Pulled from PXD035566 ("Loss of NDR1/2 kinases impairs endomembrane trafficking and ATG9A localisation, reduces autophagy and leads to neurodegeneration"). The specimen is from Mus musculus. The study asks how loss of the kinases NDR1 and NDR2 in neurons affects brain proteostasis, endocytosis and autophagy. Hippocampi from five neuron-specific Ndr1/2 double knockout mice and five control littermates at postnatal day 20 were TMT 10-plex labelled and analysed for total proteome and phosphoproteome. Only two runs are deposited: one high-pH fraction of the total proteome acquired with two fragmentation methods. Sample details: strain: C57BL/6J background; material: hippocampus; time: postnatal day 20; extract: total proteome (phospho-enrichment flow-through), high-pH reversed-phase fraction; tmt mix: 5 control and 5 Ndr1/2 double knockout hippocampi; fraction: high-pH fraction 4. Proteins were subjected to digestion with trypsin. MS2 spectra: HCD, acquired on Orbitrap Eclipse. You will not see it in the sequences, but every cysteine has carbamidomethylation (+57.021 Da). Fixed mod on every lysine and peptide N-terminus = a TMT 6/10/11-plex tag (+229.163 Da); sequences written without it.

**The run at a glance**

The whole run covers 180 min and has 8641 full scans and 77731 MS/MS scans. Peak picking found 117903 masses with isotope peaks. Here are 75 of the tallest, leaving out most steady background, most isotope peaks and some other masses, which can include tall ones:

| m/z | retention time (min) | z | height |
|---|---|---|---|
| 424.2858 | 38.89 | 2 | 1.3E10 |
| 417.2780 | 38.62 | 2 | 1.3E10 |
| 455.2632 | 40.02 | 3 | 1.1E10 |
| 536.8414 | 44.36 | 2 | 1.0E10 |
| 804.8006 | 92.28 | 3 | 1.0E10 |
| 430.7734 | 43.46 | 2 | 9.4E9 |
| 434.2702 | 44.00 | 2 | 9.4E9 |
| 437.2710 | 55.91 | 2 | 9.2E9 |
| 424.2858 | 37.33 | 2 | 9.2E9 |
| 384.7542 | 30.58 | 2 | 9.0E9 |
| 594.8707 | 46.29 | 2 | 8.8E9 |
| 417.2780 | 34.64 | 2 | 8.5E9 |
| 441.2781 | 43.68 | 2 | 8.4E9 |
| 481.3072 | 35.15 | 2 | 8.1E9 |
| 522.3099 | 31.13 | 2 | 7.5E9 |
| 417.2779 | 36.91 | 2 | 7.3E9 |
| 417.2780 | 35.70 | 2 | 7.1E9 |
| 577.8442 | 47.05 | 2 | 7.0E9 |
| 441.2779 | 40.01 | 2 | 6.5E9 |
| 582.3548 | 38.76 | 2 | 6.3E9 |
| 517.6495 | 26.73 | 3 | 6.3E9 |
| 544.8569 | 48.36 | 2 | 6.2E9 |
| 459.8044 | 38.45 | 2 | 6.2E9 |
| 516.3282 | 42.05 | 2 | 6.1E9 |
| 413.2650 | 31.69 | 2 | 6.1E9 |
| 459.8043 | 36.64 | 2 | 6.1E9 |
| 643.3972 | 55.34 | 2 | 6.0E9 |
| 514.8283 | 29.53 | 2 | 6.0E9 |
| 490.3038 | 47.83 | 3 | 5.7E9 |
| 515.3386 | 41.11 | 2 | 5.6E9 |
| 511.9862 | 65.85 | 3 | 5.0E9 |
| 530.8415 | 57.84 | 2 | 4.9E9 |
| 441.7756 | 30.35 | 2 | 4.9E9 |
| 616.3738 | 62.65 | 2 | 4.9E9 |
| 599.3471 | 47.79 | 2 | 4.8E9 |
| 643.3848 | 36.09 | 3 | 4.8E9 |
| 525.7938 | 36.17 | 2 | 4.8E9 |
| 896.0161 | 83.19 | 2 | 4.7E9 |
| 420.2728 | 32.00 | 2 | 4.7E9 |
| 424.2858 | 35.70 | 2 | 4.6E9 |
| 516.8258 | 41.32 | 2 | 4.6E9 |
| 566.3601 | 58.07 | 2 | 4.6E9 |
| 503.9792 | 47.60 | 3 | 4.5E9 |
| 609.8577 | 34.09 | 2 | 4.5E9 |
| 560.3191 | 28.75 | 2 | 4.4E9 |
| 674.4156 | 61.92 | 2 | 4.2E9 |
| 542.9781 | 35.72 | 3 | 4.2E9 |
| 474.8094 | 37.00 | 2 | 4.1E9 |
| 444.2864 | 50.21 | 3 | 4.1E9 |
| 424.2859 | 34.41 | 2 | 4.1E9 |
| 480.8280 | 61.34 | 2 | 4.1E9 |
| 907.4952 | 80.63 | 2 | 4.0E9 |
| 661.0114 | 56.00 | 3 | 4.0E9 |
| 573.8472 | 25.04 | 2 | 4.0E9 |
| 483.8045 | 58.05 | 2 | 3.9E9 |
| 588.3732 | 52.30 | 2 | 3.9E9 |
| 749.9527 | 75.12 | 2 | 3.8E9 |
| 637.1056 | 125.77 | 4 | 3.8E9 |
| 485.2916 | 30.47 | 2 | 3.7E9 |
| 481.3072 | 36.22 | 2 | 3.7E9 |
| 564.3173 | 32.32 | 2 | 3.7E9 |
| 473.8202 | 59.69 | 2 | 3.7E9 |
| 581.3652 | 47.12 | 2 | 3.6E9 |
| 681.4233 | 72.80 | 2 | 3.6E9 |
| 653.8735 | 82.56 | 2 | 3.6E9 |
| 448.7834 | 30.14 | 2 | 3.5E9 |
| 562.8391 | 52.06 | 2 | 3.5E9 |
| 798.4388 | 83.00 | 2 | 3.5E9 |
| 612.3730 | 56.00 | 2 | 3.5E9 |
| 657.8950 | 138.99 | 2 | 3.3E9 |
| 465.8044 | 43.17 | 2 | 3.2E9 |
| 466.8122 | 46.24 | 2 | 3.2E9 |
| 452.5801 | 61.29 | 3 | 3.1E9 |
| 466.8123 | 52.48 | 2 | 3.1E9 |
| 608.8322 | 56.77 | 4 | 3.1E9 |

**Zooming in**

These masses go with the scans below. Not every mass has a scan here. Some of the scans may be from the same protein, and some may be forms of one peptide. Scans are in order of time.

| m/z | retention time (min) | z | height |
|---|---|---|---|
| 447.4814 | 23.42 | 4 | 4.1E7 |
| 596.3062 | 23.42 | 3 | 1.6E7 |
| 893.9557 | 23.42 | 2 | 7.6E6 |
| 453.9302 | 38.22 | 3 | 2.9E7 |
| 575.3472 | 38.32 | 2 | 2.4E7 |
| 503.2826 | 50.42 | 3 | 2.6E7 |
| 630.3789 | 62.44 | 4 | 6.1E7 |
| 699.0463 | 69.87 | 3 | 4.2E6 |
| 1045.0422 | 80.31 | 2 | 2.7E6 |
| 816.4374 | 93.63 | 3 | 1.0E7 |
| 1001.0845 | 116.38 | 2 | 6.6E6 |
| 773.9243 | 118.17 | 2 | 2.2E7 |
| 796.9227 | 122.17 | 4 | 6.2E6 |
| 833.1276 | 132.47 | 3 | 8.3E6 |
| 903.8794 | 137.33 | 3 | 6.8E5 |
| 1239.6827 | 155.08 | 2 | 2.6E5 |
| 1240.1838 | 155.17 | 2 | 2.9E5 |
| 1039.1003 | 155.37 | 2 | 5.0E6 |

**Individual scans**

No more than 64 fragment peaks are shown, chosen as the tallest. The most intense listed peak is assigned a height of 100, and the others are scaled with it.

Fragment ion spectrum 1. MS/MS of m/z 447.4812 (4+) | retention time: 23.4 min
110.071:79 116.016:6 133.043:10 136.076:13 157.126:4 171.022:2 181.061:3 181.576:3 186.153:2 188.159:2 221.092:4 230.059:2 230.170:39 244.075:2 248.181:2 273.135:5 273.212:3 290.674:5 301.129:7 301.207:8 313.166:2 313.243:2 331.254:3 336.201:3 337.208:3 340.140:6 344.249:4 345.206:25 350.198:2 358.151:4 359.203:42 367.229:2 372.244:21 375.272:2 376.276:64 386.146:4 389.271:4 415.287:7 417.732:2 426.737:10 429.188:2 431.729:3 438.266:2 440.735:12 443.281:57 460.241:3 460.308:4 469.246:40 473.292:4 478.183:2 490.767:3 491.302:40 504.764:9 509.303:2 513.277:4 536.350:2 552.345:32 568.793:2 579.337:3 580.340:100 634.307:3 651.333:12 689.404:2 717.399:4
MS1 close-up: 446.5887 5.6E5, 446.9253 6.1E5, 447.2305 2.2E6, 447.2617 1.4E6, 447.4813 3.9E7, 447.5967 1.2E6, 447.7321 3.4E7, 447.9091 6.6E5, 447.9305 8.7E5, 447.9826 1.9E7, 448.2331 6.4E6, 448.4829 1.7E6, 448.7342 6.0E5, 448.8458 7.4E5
Call: AAAHHYGAQCDK [near certain]
Protein: NADH dehydrogenase [ubiquinone] 1 alpha subcomplex subunit 8 (Ndufa8, Q9DCJ5)
Ion assignments: imm. H (110.071); imm. C(cam) (133.043); imm. Y (136.076); internal-YG (221.092); whole tag (230.170); internal-HY-CO (273.135); a1 (273.212); b4++ (290.674); internal-HY (301.129); b1 (301.207); b7+++ (313.166); a2 (344.249); b5-H2O++ (350.198); internal-HYG (358.151); b5++ (359.203); b2 (372.244); y1 (376.276); a3 (415.287); internal-HYGA (429.188); b6-H2O++ (431.729); b6++ (440.735); b3 (443.281); b7-H2O++ (460.241); b7++ (469.246); y2-H2O (473.292); y2 (491.302); b8++ (504.764); a4 (552.345); b9++ (568.793); b4 (580.340); y3-NH3 (634.307); y3 (651.333); a5 (689.404); b5 (717.399)

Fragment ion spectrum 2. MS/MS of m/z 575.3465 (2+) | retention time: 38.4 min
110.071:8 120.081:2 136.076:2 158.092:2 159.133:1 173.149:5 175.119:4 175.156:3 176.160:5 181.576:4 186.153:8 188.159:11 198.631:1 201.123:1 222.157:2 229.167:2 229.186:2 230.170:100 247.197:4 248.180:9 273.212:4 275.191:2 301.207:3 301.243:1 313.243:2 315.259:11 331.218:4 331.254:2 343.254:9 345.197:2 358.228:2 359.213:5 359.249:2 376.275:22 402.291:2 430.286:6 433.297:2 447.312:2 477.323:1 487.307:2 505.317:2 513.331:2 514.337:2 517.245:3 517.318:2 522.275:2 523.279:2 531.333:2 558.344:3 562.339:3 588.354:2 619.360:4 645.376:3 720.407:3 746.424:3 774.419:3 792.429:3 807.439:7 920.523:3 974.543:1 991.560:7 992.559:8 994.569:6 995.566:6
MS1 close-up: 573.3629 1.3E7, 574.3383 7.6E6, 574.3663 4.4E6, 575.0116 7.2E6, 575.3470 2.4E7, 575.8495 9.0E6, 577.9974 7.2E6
Call: LSTGGEK [near certain]
Protein: Carbonic anhydrase-related protein 11 (Ca11, O70354)
Ion assignments: whole tag (230.170); a1 (315.259); b1 (343.254); y1-NH3 (359.249); y1 (376.275); a2 (402.291); b2 (430.286); y2-H2O (487.307); y2 (505.317); b3 (531.333); y3 (562.339); b4 (588.354); y4 (619.360); b5 (645.376); y5 (720.407); a6 (746.424); b6 (774.419); y6 (807.439)

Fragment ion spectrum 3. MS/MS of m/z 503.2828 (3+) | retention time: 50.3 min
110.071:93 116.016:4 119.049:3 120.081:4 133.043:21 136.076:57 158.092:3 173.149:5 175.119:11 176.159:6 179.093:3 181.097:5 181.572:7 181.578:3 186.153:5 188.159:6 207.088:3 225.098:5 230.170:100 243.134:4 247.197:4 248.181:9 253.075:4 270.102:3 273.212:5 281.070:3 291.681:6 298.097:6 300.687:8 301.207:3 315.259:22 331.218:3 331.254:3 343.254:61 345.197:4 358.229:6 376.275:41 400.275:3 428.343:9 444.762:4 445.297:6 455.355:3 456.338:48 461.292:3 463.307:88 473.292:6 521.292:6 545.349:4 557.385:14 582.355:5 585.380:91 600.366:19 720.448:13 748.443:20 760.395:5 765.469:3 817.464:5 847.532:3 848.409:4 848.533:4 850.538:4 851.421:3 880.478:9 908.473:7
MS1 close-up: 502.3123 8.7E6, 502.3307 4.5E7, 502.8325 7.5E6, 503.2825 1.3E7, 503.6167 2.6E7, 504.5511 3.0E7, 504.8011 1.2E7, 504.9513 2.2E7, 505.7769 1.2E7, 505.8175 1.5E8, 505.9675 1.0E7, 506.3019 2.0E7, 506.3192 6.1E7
Call: LIEYCHSK [near certain]
Protein: Aldo-keto reductase family 1 member B1 (Akr1b1, P45376)
Ion assignments: imm. H (110.071); imm. C(cam) (133.043); imm. Y (136.076); internal-HS-H2O (207.088); internal-HS (225.098); whole tag (230.170); internal-IE (243.134); internal-CH-CO (270.102); y3-H2O++ (291.681); internal-CH (298.097); y3++ (300.687); a1 (315.259); b1 (343.254); y1 (376.275); a2 (428.343); y2-H2O (445.297); b2 (456.338); y2 (463.307); a3 (557.385); y3-H2O (582.355); b3 (585.380); y3 (600.366); a4 (720.448); b4 (748.443); y4 (760.395); a5 (880.478); b5 (908.473)

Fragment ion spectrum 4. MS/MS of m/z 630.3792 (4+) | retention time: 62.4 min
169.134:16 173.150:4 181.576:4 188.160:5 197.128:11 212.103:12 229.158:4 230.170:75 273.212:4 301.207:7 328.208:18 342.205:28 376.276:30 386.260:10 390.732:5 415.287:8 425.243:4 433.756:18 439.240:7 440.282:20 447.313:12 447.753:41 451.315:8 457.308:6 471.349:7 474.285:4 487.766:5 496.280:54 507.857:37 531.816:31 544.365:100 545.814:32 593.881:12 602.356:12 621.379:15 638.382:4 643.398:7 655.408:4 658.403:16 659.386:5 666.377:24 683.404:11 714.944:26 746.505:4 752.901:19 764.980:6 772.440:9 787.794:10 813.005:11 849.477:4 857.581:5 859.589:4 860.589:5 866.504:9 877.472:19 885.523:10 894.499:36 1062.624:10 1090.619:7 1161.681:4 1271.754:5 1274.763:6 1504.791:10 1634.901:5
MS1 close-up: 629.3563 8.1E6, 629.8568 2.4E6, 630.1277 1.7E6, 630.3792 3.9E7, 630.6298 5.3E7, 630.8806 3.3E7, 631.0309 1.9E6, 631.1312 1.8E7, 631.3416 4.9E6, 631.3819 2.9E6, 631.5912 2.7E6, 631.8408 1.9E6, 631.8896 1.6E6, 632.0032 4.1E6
Call: ARPEPNPVIEGDLKPAK [near certain]
Protein: NADH dehydrogenase [ubiquinone] 1 alpha subcomplex subunit 8 (Ndufa8, Q9DCJ5)
Ion assignments: internal-PV-CO (169.134); internal-PV (197.128); internal-PN (212.103); b2++ (229.158); whole tag (230.170); a1 (273.212); b1 (301.207); b4++ (342.205); y1 (376.276); b5++ (390.732); b6-NH3++ (439.240); b2-NH3 (440.282); y2 (447.313); b6++ (447.753); y4++ (451.315); b2 (457.308); internal-LK (471.349); b7-NH3++ (487.766); b7++ (496.280); y5++ (507.857); y3 (544.365); b8++ (545.814); y7++ (593.881); b9++ (602.356); internal-GDLK (643.398); a4 (655.408); y8++ (658.403); b4-NH3 (666.377); b4 (683.404); y9++ (714.944); b12++ (752.901); y11++ (813.005); a6 (866.504); b6-NH3 (877.472); b6 (894.499); a8 (1062.624); b8 (1090.619); b12 (1504.791)

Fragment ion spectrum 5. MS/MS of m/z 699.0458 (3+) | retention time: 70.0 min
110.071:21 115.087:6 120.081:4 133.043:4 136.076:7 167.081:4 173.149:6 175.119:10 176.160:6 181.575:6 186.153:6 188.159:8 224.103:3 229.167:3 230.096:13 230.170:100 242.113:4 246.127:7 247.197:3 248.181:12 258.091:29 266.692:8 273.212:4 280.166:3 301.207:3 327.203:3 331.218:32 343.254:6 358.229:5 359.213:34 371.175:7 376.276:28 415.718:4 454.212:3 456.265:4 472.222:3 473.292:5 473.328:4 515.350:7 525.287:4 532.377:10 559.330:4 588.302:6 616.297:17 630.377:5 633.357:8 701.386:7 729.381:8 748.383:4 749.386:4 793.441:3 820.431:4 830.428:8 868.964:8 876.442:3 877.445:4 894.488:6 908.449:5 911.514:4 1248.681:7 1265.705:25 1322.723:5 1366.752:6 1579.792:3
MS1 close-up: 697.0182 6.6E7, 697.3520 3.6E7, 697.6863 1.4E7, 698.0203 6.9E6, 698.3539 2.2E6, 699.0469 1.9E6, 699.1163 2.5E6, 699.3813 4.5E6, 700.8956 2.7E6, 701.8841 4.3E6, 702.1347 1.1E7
Call: EPCITPSGITYDRK [near certain]
Protein: E3 ubiquitin-protein ligase CHIP (Stub1, Q9WUD1)
Ion assignments: imm. C(cam) (133.043); imm. Y (136.076); internal-PSG-H2O (224.103); internal-PC-CO (230.096); whole tag (230.170); internal-PSG (242.113); internal-PC (258.091); y2++ (266.692); a1 (331.218); b1 (359.213); internal-PCI (371.175); y1 (376.276); b2 (456.265); internal-PCIT (472.222); y2-NH3 (515.350); y2 (532.377); a3 (588.302); b3 (616.297); y3-NH3 (630.377); y9++ (633.357); a4 (701.386); b4 (729.381); y4-NH3 (793.441); y12++ (820.431); b5 (830.428); y13++ (868.964); y5-NH3 (894.488); y5 (911.514); y9-NH3 (1248.681); y9 (1265.705); y10 (1366.752)

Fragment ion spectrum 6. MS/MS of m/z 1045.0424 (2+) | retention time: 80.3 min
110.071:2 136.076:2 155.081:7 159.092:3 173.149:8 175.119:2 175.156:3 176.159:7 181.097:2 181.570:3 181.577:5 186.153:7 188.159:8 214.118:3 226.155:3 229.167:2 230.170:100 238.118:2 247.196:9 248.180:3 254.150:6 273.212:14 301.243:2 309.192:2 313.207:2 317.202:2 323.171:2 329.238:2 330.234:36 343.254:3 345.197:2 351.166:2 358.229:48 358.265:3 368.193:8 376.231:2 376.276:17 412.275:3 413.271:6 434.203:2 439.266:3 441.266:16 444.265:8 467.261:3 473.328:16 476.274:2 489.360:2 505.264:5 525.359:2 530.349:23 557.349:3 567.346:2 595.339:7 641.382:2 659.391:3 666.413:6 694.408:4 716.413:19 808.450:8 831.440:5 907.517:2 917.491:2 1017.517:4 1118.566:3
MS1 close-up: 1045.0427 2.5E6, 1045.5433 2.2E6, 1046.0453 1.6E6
Call: QM(+15.99)PGVNVTWDGEGPK [near certain]
Protein: Pyruvate dehydrogenase protein X component, mitochondrial (Pdhx, Q8BKZ9)
Ion assignments: imm. W (159.092); whole tag (230.170); internal-PGV (254.150); a1 (330.234); b1 (358.229); y1-H2O (358.265); internal-PGVN (368.193); y1 (376.276); b2-CH4SO (441.266); internal-PGVNV (467.261); y2 (473.328); b2 (505.264); y3 (530.349); b4-CH4SO (595.339); y4-H2O (641.382); y4 (659.391); b5-CH4SO (694.408); y5 (716.413); b6-CH4SO (808.450); y6 (831.440); b7-CH4SO (907.517); y7 (1017.517); y8 (1118.566)

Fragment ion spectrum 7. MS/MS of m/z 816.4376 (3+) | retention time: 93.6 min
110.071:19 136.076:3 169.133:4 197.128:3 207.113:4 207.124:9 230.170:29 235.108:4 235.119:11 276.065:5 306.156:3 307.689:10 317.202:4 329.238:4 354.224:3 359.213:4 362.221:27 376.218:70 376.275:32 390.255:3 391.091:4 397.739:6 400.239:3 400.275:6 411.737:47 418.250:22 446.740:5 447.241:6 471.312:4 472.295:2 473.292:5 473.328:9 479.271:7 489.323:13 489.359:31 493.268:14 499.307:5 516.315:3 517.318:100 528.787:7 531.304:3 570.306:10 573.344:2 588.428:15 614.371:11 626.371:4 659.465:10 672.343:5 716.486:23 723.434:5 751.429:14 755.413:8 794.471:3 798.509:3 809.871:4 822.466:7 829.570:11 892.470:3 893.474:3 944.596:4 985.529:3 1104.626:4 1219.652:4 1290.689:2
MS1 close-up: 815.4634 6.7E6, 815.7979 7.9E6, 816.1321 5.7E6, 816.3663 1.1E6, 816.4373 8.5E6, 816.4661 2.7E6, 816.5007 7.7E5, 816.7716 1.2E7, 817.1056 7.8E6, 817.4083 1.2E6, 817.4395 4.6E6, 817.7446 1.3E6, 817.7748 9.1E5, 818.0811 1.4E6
Call: STVPHAYATADCDLGAVLK [near certain]
Protein: Pyruvate dehydrogenase protein X component, mitochondrial (Pdhx, Q8BKZ9)
Ion assignments: imm. H (110.071); imm. Y (136.076); internal-VP-CO (169.133); internal-VP (197.128); internal-AY-CO (207.113); internal-PH-CO (207.124); whole tag (230.170); internal-AY (235.108); internal-PH (235.119); internal-DC (276.065); internal-PHA (306.156); b1 (317.202); b5++ (376.218); y1 (376.275); a2 (390.255); internal-DCD (391.091); b2-H2O (400.239); b6++ (411.737); b2 (418.250); a3 (489.323); y2 (489.359); b7++ (493.268); b3-H2O (499.307); b3 (517.318); b8++ (528.787); b9-H2O++ (570.306); y3 (588.428); b4 (614.371); y4 (659.465); b11++ (672.343); y5 (716.486); a5 (723.434); b5 (751.429); a6 (794.471); b13++ (809.871); b6 (822.466); y6 (829.570); y7 (944.596); b7 (985.529); y8 (1104.626); y9 (1219.652); y10 (1290.689)

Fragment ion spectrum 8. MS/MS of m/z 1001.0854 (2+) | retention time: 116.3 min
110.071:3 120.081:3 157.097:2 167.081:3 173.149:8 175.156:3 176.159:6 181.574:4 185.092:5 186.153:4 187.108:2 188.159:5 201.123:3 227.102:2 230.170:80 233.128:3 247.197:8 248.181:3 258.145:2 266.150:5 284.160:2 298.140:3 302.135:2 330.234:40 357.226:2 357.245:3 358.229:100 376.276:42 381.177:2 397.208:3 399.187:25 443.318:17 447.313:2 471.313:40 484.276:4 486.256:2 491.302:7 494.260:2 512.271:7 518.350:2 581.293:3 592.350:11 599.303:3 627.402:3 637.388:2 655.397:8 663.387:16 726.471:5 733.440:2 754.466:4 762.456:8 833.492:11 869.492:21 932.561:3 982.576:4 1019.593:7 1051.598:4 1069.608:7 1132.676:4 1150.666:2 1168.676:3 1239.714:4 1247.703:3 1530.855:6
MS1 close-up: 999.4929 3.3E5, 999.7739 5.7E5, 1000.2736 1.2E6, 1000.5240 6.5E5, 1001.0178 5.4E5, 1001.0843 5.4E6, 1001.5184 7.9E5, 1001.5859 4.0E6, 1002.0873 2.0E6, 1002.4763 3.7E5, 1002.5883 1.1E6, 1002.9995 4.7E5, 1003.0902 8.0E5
Call: QLPSVDISVAVATDK [near certain]
Protein: Pyruvate dehydrogenase protein X component, mitochondrial (Pdhx, Q8BKZ9)
Ion assignments: internal-PS-CO (157.097); internal-PS-H2O (167.081); internal-PS (185.092); internal-SV (187.108); internal-IS (201.123); whole tag (230.170); internal-SVA (258.145); internal-PSV-H2O (266.150); internal-PSV (284.160); internal-SVD (302.135); a1 (330.234); b1 (358.229); y1 (376.276); internal-PSVD (399.187); a2 (443.318); b2 (471.313); y2 (491.302); internal-PSVDI (512.271); y3 (592.350); internal-PSVDIS (599.303); a4 (627.402); b4-H2O (637.388); b4 (655.397); y4 (663.387); a5 (726.471); b5 (754.466); y5 (762.456); y6 (833.492); b6 (869.492); y7 (932.561); b7 (982.576); y8 (1019.593); b8-H2O (1051.598); b8 (1069.608); y9 (1132.676); b9-H2O (1150.666); b9 (1168.676); b10 (1239.714); y10 (1247.703); y13 (1530.855)

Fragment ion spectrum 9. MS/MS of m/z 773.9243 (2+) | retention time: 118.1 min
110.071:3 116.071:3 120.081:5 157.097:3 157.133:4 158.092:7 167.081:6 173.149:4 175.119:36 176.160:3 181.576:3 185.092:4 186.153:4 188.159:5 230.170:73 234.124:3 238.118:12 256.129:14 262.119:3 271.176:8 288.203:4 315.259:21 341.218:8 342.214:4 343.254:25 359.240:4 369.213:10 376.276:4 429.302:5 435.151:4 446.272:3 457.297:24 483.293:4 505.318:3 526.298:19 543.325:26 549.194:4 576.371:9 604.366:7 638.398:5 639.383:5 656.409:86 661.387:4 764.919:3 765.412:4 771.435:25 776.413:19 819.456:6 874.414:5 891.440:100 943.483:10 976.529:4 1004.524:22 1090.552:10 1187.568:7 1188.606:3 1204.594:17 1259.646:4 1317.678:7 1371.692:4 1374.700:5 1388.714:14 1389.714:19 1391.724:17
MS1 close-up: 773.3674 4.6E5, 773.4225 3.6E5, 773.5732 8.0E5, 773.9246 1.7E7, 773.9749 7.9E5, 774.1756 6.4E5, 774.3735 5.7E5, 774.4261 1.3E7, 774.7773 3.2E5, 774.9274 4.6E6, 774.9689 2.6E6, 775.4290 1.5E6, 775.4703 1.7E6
Call: LNFGDDIPSALR [near certain]
Protein: E3 ubiquitin-protein ligase CHIP (Stub1, Q9WUD1)
Ion assignments: imm. F (120.081); internal-PS-CO (157.097); y1-NH3 (158.092); internal-PS-H2O (167.081); y1 (175.119); internal-PS (185.092); whole tag (230.170); internal-NF-CO (234.124); internal-PSA-H2O (238.118); internal-PSA (256.129); internal-NF (262.119); y2-NH3 (271.176); y2 (288.203); a1 (315.259); y3-NH3 (342.214); b1 (343.254); y3 (359.240); internal-IPSA (369.213); a2 (429.302); internal-FGDD (435.151); y4 (446.272); b2 (457.297); y5-NH3 (526.298); y5 (543.325); a3 (576.371); b3 (604.366); y6-H2O (638.398); y6-NH3 (639.383); y6 (656.409); b4 (661.387); p-H2O++ (764.919); p-NH3++ (765.412); y7 (771.435); b5 (776.413); b6-NH3 (874.414); b6 (891.440); y9 (943.483); a7 (976.529); b7 (1004.524); y10 (1090.552); y11-NH3 (1187.568); b9 (1188.606); y11 (1204.594); b10 (1259.646)

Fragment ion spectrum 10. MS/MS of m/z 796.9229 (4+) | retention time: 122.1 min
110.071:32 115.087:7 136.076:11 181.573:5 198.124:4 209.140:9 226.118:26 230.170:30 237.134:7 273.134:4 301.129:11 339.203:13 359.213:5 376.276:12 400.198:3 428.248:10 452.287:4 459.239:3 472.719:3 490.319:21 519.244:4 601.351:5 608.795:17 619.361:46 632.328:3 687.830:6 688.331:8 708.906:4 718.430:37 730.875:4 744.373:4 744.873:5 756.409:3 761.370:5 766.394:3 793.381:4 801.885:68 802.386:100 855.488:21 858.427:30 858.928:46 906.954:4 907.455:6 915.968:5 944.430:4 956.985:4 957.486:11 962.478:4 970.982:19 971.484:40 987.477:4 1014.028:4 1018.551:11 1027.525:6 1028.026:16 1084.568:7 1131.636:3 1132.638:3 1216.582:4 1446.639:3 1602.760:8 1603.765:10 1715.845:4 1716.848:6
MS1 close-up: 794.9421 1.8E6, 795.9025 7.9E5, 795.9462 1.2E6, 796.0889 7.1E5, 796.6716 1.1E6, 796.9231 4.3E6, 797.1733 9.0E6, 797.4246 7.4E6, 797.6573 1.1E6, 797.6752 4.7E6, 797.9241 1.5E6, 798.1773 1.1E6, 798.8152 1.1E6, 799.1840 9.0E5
Call: ECLERSPDTGLDLPQLLYHVENK [near certain]
Protein: Inositol polyphosphate 1-phosphatase (Inpp1, P49442)
Ion assignments: imm. H (110.071); imm. Y (136.076); internal-PQ-CO (198.124); internal-HV-CO (209.140); internal-PQ (226.118); whole tag (230.170); internal-HV (237.134); internal-YH-CO (273.134); internal-YH (301.129); internal-LPQ (339.203); b1 (359.213); y1 (376.276); internal-YHV (400.198); y5++ (428.248); internal-LPQL (452.287); b5++ (459.239); y2 (490.319); b2 (519.244); y3-H2O (601.351); b8++ (608.795); y3 (619.361); b3 (632.328); b10++ (687.830); b10++ 13C (688.331); y4 (718.430); b11++ (744.373); b11++ 13C (744.873); b4 (761.370); b12++ (801.885); b12++ 13C (802.386); y5 (855.488); b13++ (858.427); b13++ 13C (858.928); b14++ (906.954); b14++ 13C (907.455); b15-NH3++ (962.478); b15++ (970.982); b15++ 13C (971.484); b6-NH3 (987.477); y6 (1018.551); b16++ (1027.525); y7 (1131.636); y7 13C (1132.638); b8 (1216.582); b12 (1602.760); b12 13C (1603.765); b13 (1715.845); b13 13C (1716.848)

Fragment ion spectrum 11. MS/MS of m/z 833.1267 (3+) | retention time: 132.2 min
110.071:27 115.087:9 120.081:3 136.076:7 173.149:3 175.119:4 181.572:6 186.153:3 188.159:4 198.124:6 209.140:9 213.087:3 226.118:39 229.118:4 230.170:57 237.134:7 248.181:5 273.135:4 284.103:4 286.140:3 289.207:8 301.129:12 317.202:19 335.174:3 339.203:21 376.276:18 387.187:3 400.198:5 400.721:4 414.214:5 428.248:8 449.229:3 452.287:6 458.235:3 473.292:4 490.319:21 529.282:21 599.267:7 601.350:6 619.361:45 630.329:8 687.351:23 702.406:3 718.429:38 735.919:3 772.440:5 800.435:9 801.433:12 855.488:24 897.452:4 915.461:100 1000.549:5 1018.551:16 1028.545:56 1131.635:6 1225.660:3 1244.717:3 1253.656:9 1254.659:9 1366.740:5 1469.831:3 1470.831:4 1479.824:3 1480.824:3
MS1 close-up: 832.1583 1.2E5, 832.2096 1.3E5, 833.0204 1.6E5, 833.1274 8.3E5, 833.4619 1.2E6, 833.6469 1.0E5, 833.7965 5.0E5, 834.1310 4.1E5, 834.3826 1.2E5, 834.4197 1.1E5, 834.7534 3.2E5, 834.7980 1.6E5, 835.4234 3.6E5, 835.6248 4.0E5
Compared with scan 10, the neutral mass is about 687.30 Da lighter. Recurring here: that scan's y1, y2, y3, y4, y5, y5++, y6 and y7. Moved by the same mass: that scan's b8 to 529.282 (b3 here), b12 to 915.461 (b7 here), b13 to 1028.545 (b8 here).
Call: SPDTGLDLPQLLYHVENK [near certain]
Protein: Inositol polyphosphate 1-phosphatase (Inpp1, P49442)
Ion assignments: imm. H (110.071); imm. Y (136.076); internal-PQ-CO (198.124); internal-HV-CO (209.140); internal-PD (213.087); internal-PQ (226.118); internal-LD (229.118); whole tag (230.170); internal-HV (237.134); internal-YH-CO (273.135); internal-GLD (286.140); a1 (289.207); internal-YH (301.129); b1 (317.202); internal-LPQ (339.203); y1 (376.276); internal-DTGL (387.187); internal-YHV (400.198); internal-LYH (414.214); y5++ (428.248); internal-LPQL (452.287); y2-NH3 (473.292); y2 (490.319); b3 (529.282); internal-PDTGLD (599.267); y3-H2O (601.350); y3 (619.361); b4 (630.329); b5 (687.351); y4 (718.429); a6 (772.440); b6 (800.435); y5 (855.488); b7-H2O (897.452); b7 (915.461); y6-H2O (1000.549); y6 (1018.551); b8 (1028.545); y7 (1131.635); a10 (1225.660); y8 (1244.717); b10 (1253.656); b10 13C (1254.659); b11 (1366.740); y10 (1469.831); y10 13C (1470.831); b12 (1479.824); b12 13C (1480.824)

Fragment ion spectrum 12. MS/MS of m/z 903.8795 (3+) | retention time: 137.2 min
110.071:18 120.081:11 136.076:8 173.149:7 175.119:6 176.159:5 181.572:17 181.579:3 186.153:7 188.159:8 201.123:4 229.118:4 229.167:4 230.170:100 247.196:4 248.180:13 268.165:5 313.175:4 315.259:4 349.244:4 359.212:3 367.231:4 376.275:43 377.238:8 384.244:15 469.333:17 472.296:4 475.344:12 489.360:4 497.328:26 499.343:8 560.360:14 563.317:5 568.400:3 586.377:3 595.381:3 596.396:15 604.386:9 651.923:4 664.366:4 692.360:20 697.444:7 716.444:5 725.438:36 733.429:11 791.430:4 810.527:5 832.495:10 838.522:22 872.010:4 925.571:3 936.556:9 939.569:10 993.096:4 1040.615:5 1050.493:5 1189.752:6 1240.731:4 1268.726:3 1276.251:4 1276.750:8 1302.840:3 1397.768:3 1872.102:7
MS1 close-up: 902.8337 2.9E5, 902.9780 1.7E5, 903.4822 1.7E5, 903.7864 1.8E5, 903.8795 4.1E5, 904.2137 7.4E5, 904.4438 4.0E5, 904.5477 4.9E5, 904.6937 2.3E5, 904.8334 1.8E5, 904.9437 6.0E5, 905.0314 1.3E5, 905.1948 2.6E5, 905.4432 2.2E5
Call: PGIVELPTLEELKVEEVK [near certain]
Protein: NADH dehydrogenase [ubiquinone] 1 alpha subcomplex subunit 8 (Ndufa8, Q9DCJ5)
Ion assignments: internal-VE-CO (201.123); internal-VE (229.118); whole tag (230.170); y1 (376.275); b2 (384.244); a3 (469.333); y2 (475.344); b3 (497.328); a4 (568.400); y3-H2O (586.377); y6++ (595.381); b4 (596.396); y3 (604.386); y7++ (651.923); a5 (697.444); y8++ (716.444); b5 (725.438); y4 (733.429); a6 (810.527); y5 (832.495); b6 (838.522); y12++ (936.556); b13++ (939.569); y13++ (993.096); y6 (1189.752); y7 (1302.840); y12 (1872.102)

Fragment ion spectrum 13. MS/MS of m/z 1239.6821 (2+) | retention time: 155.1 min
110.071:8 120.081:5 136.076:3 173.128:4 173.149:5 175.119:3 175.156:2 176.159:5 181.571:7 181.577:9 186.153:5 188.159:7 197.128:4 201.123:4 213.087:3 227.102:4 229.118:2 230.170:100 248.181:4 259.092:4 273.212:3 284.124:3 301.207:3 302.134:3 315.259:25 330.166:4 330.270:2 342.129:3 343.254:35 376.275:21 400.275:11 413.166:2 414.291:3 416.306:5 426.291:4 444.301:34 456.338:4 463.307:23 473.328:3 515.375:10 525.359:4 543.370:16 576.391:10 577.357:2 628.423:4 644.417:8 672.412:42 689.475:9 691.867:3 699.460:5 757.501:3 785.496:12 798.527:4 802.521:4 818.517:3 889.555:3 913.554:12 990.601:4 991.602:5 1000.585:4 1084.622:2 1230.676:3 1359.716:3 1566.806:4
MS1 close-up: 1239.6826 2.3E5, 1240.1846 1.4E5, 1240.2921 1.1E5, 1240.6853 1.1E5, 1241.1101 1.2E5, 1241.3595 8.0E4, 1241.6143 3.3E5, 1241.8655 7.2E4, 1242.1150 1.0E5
Call: ITVELQSTEEETAELLSK [near certain]
Protein: Inositol polyphosphate 1-phosphatase (Inpp1, P49442)
Ion assignments: internal-TV-CO (173.128); internal-TV (201.123); internal-VE (229.118); whole tag (230.170); internal-EE (259.092); internal-ETA-H2O (284.124); internal-ETA (302.134); a1 (315.259); internal-TVE (330.166); b1 (343.254); y1 (376.275); a2 (416.306); b2-H2O (426.291); b2 (444.301); y2 (463.307); a3 (515.375); b3-H2O (525.359); b3 (543.370); y3 (576.391); a4 (644.417); b4 (672.412); y4 (689.475); a5 (757.501); b5 (785.496); y5 (818.517); y6 (889.555); b6 (913.554); y7 (990.601); b7 (1000.585); b9 (1230.676); b10 (1359.716)

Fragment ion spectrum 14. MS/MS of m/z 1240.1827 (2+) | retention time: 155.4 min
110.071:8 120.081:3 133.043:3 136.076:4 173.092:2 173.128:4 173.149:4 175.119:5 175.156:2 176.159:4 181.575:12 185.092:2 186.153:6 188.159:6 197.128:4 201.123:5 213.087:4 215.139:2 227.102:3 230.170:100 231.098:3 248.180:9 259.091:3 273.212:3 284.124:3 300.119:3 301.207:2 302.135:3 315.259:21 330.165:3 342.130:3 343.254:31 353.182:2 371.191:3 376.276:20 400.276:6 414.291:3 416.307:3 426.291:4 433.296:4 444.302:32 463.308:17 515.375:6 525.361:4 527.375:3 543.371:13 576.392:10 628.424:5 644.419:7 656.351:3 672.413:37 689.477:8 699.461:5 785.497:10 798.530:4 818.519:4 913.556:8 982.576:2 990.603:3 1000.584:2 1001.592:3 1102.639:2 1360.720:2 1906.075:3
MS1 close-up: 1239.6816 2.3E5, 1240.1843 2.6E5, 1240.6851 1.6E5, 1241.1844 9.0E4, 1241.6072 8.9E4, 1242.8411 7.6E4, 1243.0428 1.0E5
Call: ITVELQSTEEETAELLSK via the M+1 peak [near certain]
Protein: Inositol polyphosphate 1-phosphatase (Inpp1, P49442)
Ion assignments: internal-TA (173.092); internal-TV-CO (173.128); internal-TV (201.123); internal-TE-H2O (213.087); whole tag (230.170); internal-TE (231.098); internal-EE (259.091); internal-ETA-H2O (284.124); internal-ETA (302.135); a1 (315.259); internal-TVE (330.165); b1 (343.254); internal-ELQ-H2O (353.182); internal-ELQ (371.191); y1 (376.276); a2 (416.307); b2-H2O (426.291); b2 (444.302); y2 (463.308); a3 (515.375); b3-H2O (525.361); b3 (543.371); y3 (576.392); a4 (644.419); b4 (672.413); y4 (689.477); b5 (785.497); y5 (818.519); b6 (913.556); b7-H2O (982.576); y7 (990.603); b7 (1000.584); b7 13C (1001.592)

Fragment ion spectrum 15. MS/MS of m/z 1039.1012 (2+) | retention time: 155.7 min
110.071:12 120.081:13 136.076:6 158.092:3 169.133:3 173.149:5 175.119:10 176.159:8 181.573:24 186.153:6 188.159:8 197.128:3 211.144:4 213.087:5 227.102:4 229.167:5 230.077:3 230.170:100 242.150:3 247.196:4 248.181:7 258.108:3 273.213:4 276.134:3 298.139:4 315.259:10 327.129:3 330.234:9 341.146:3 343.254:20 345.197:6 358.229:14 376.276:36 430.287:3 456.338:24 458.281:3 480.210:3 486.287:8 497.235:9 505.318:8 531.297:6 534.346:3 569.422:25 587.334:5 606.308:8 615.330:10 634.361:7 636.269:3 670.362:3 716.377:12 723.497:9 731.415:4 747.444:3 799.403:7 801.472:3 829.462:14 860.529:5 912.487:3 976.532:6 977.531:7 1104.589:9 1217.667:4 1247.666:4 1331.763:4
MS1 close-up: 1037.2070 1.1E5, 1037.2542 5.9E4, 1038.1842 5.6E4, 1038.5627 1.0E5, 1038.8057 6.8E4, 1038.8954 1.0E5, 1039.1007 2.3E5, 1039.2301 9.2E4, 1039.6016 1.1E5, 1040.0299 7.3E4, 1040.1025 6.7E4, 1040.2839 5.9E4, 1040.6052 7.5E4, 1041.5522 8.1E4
Call: QQETLFQLLIEEK [near certain]
Protein: Inositol polyphosphate 1-phosphatase (Inpp1, P49442)
Ion assignments: imm. F (120.081); whole tag (230.170); a1 (330.234); b1 (358.229); y1 (376.276); b2 (486.287); y2 (505.318); a3 (587.334); b3 (615.330); y3 (634.361); b4 (716.377); y4 (747.444); a5 (801.472); b5 (829.462); y5 (860.529); b6 (976.532); b6 13C (977.531); b7 (1104.589); b8 (1217.667)

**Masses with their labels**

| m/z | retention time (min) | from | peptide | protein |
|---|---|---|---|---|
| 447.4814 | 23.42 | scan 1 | AAAHHYGAQCDK | Ndufa8 |
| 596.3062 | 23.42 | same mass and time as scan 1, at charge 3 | AAAHHYGAQCDK | Ndufa8 |
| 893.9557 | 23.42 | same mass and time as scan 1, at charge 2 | AAAHHYGAQCDK | Ndufa8 |
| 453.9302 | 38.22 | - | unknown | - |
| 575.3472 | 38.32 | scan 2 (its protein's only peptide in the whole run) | LSTGGEK | Ca11 (rests on one peptide) |
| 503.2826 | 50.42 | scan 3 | LIEYCHSK | Akr1b1 |
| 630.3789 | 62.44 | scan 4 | ARPEPNPVIEGDLKPAK | Ndufa8 |
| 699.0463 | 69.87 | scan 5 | EPCITPSGITYDRK | Stub1 |
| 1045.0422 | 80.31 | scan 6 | QM(+15.99)PGVNVTWDGEGPK | Pdhx |
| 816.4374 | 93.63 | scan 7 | STVPHAYATADCDLGAVLK | Pdhx |
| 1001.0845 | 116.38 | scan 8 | QLPSVDISVAVATDK | Pdhx |
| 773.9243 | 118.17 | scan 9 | LNFGDDIPSALR | Stub1 |
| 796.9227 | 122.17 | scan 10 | ECLERSPDTGLDLPQLLYHVENK | Inpp1 |
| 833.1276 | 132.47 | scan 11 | SPDTGLDLPQLLYHVENK | Inpp1 |
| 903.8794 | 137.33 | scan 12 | PGIVELPTLEELKVEEVK | Ndufa8 |
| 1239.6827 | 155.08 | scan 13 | ITVELQSTEEETAELLSK | Inpp1 |
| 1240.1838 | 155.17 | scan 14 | ITVELQSTEEETAELLSK via the M+1 peak | Inpp1 |
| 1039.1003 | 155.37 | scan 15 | QQETLFQLLIEEK | Inpp1 |

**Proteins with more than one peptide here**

- Scans 1, 4 and 12: 3 peptides of NADH dehydrogenase [ubiquinone] 1 alpha subcomplex subunit 8 (Ndufa8, Q9DCJ5). These scans cover residues 2-19, 27-38 and 146-162 of its 172 residues.
- Scans 5 and 9: 2 peptides of E3 ubiquitin-protein ligase CHIP (Stub1, Q9WUD1). These scans cover residues 130-141 and 243-256 of its 304 residues.
- Scans 6, 7 and 8: 3 peptides of Pyruvate dehydrogenase protein X component, mitochondrial (Pdhx, Q8BKZ9). These scans cover residues 296-314 and 342-371 of its 501 residues.
- Scans 10, 11, 13, 14 and 15: 4 peptides of Inositol polyphosphate 1-phosphatase (Inpp1, P49442). These scans cover residues 24-36, 92-109 and 333-355 of its 396 residues.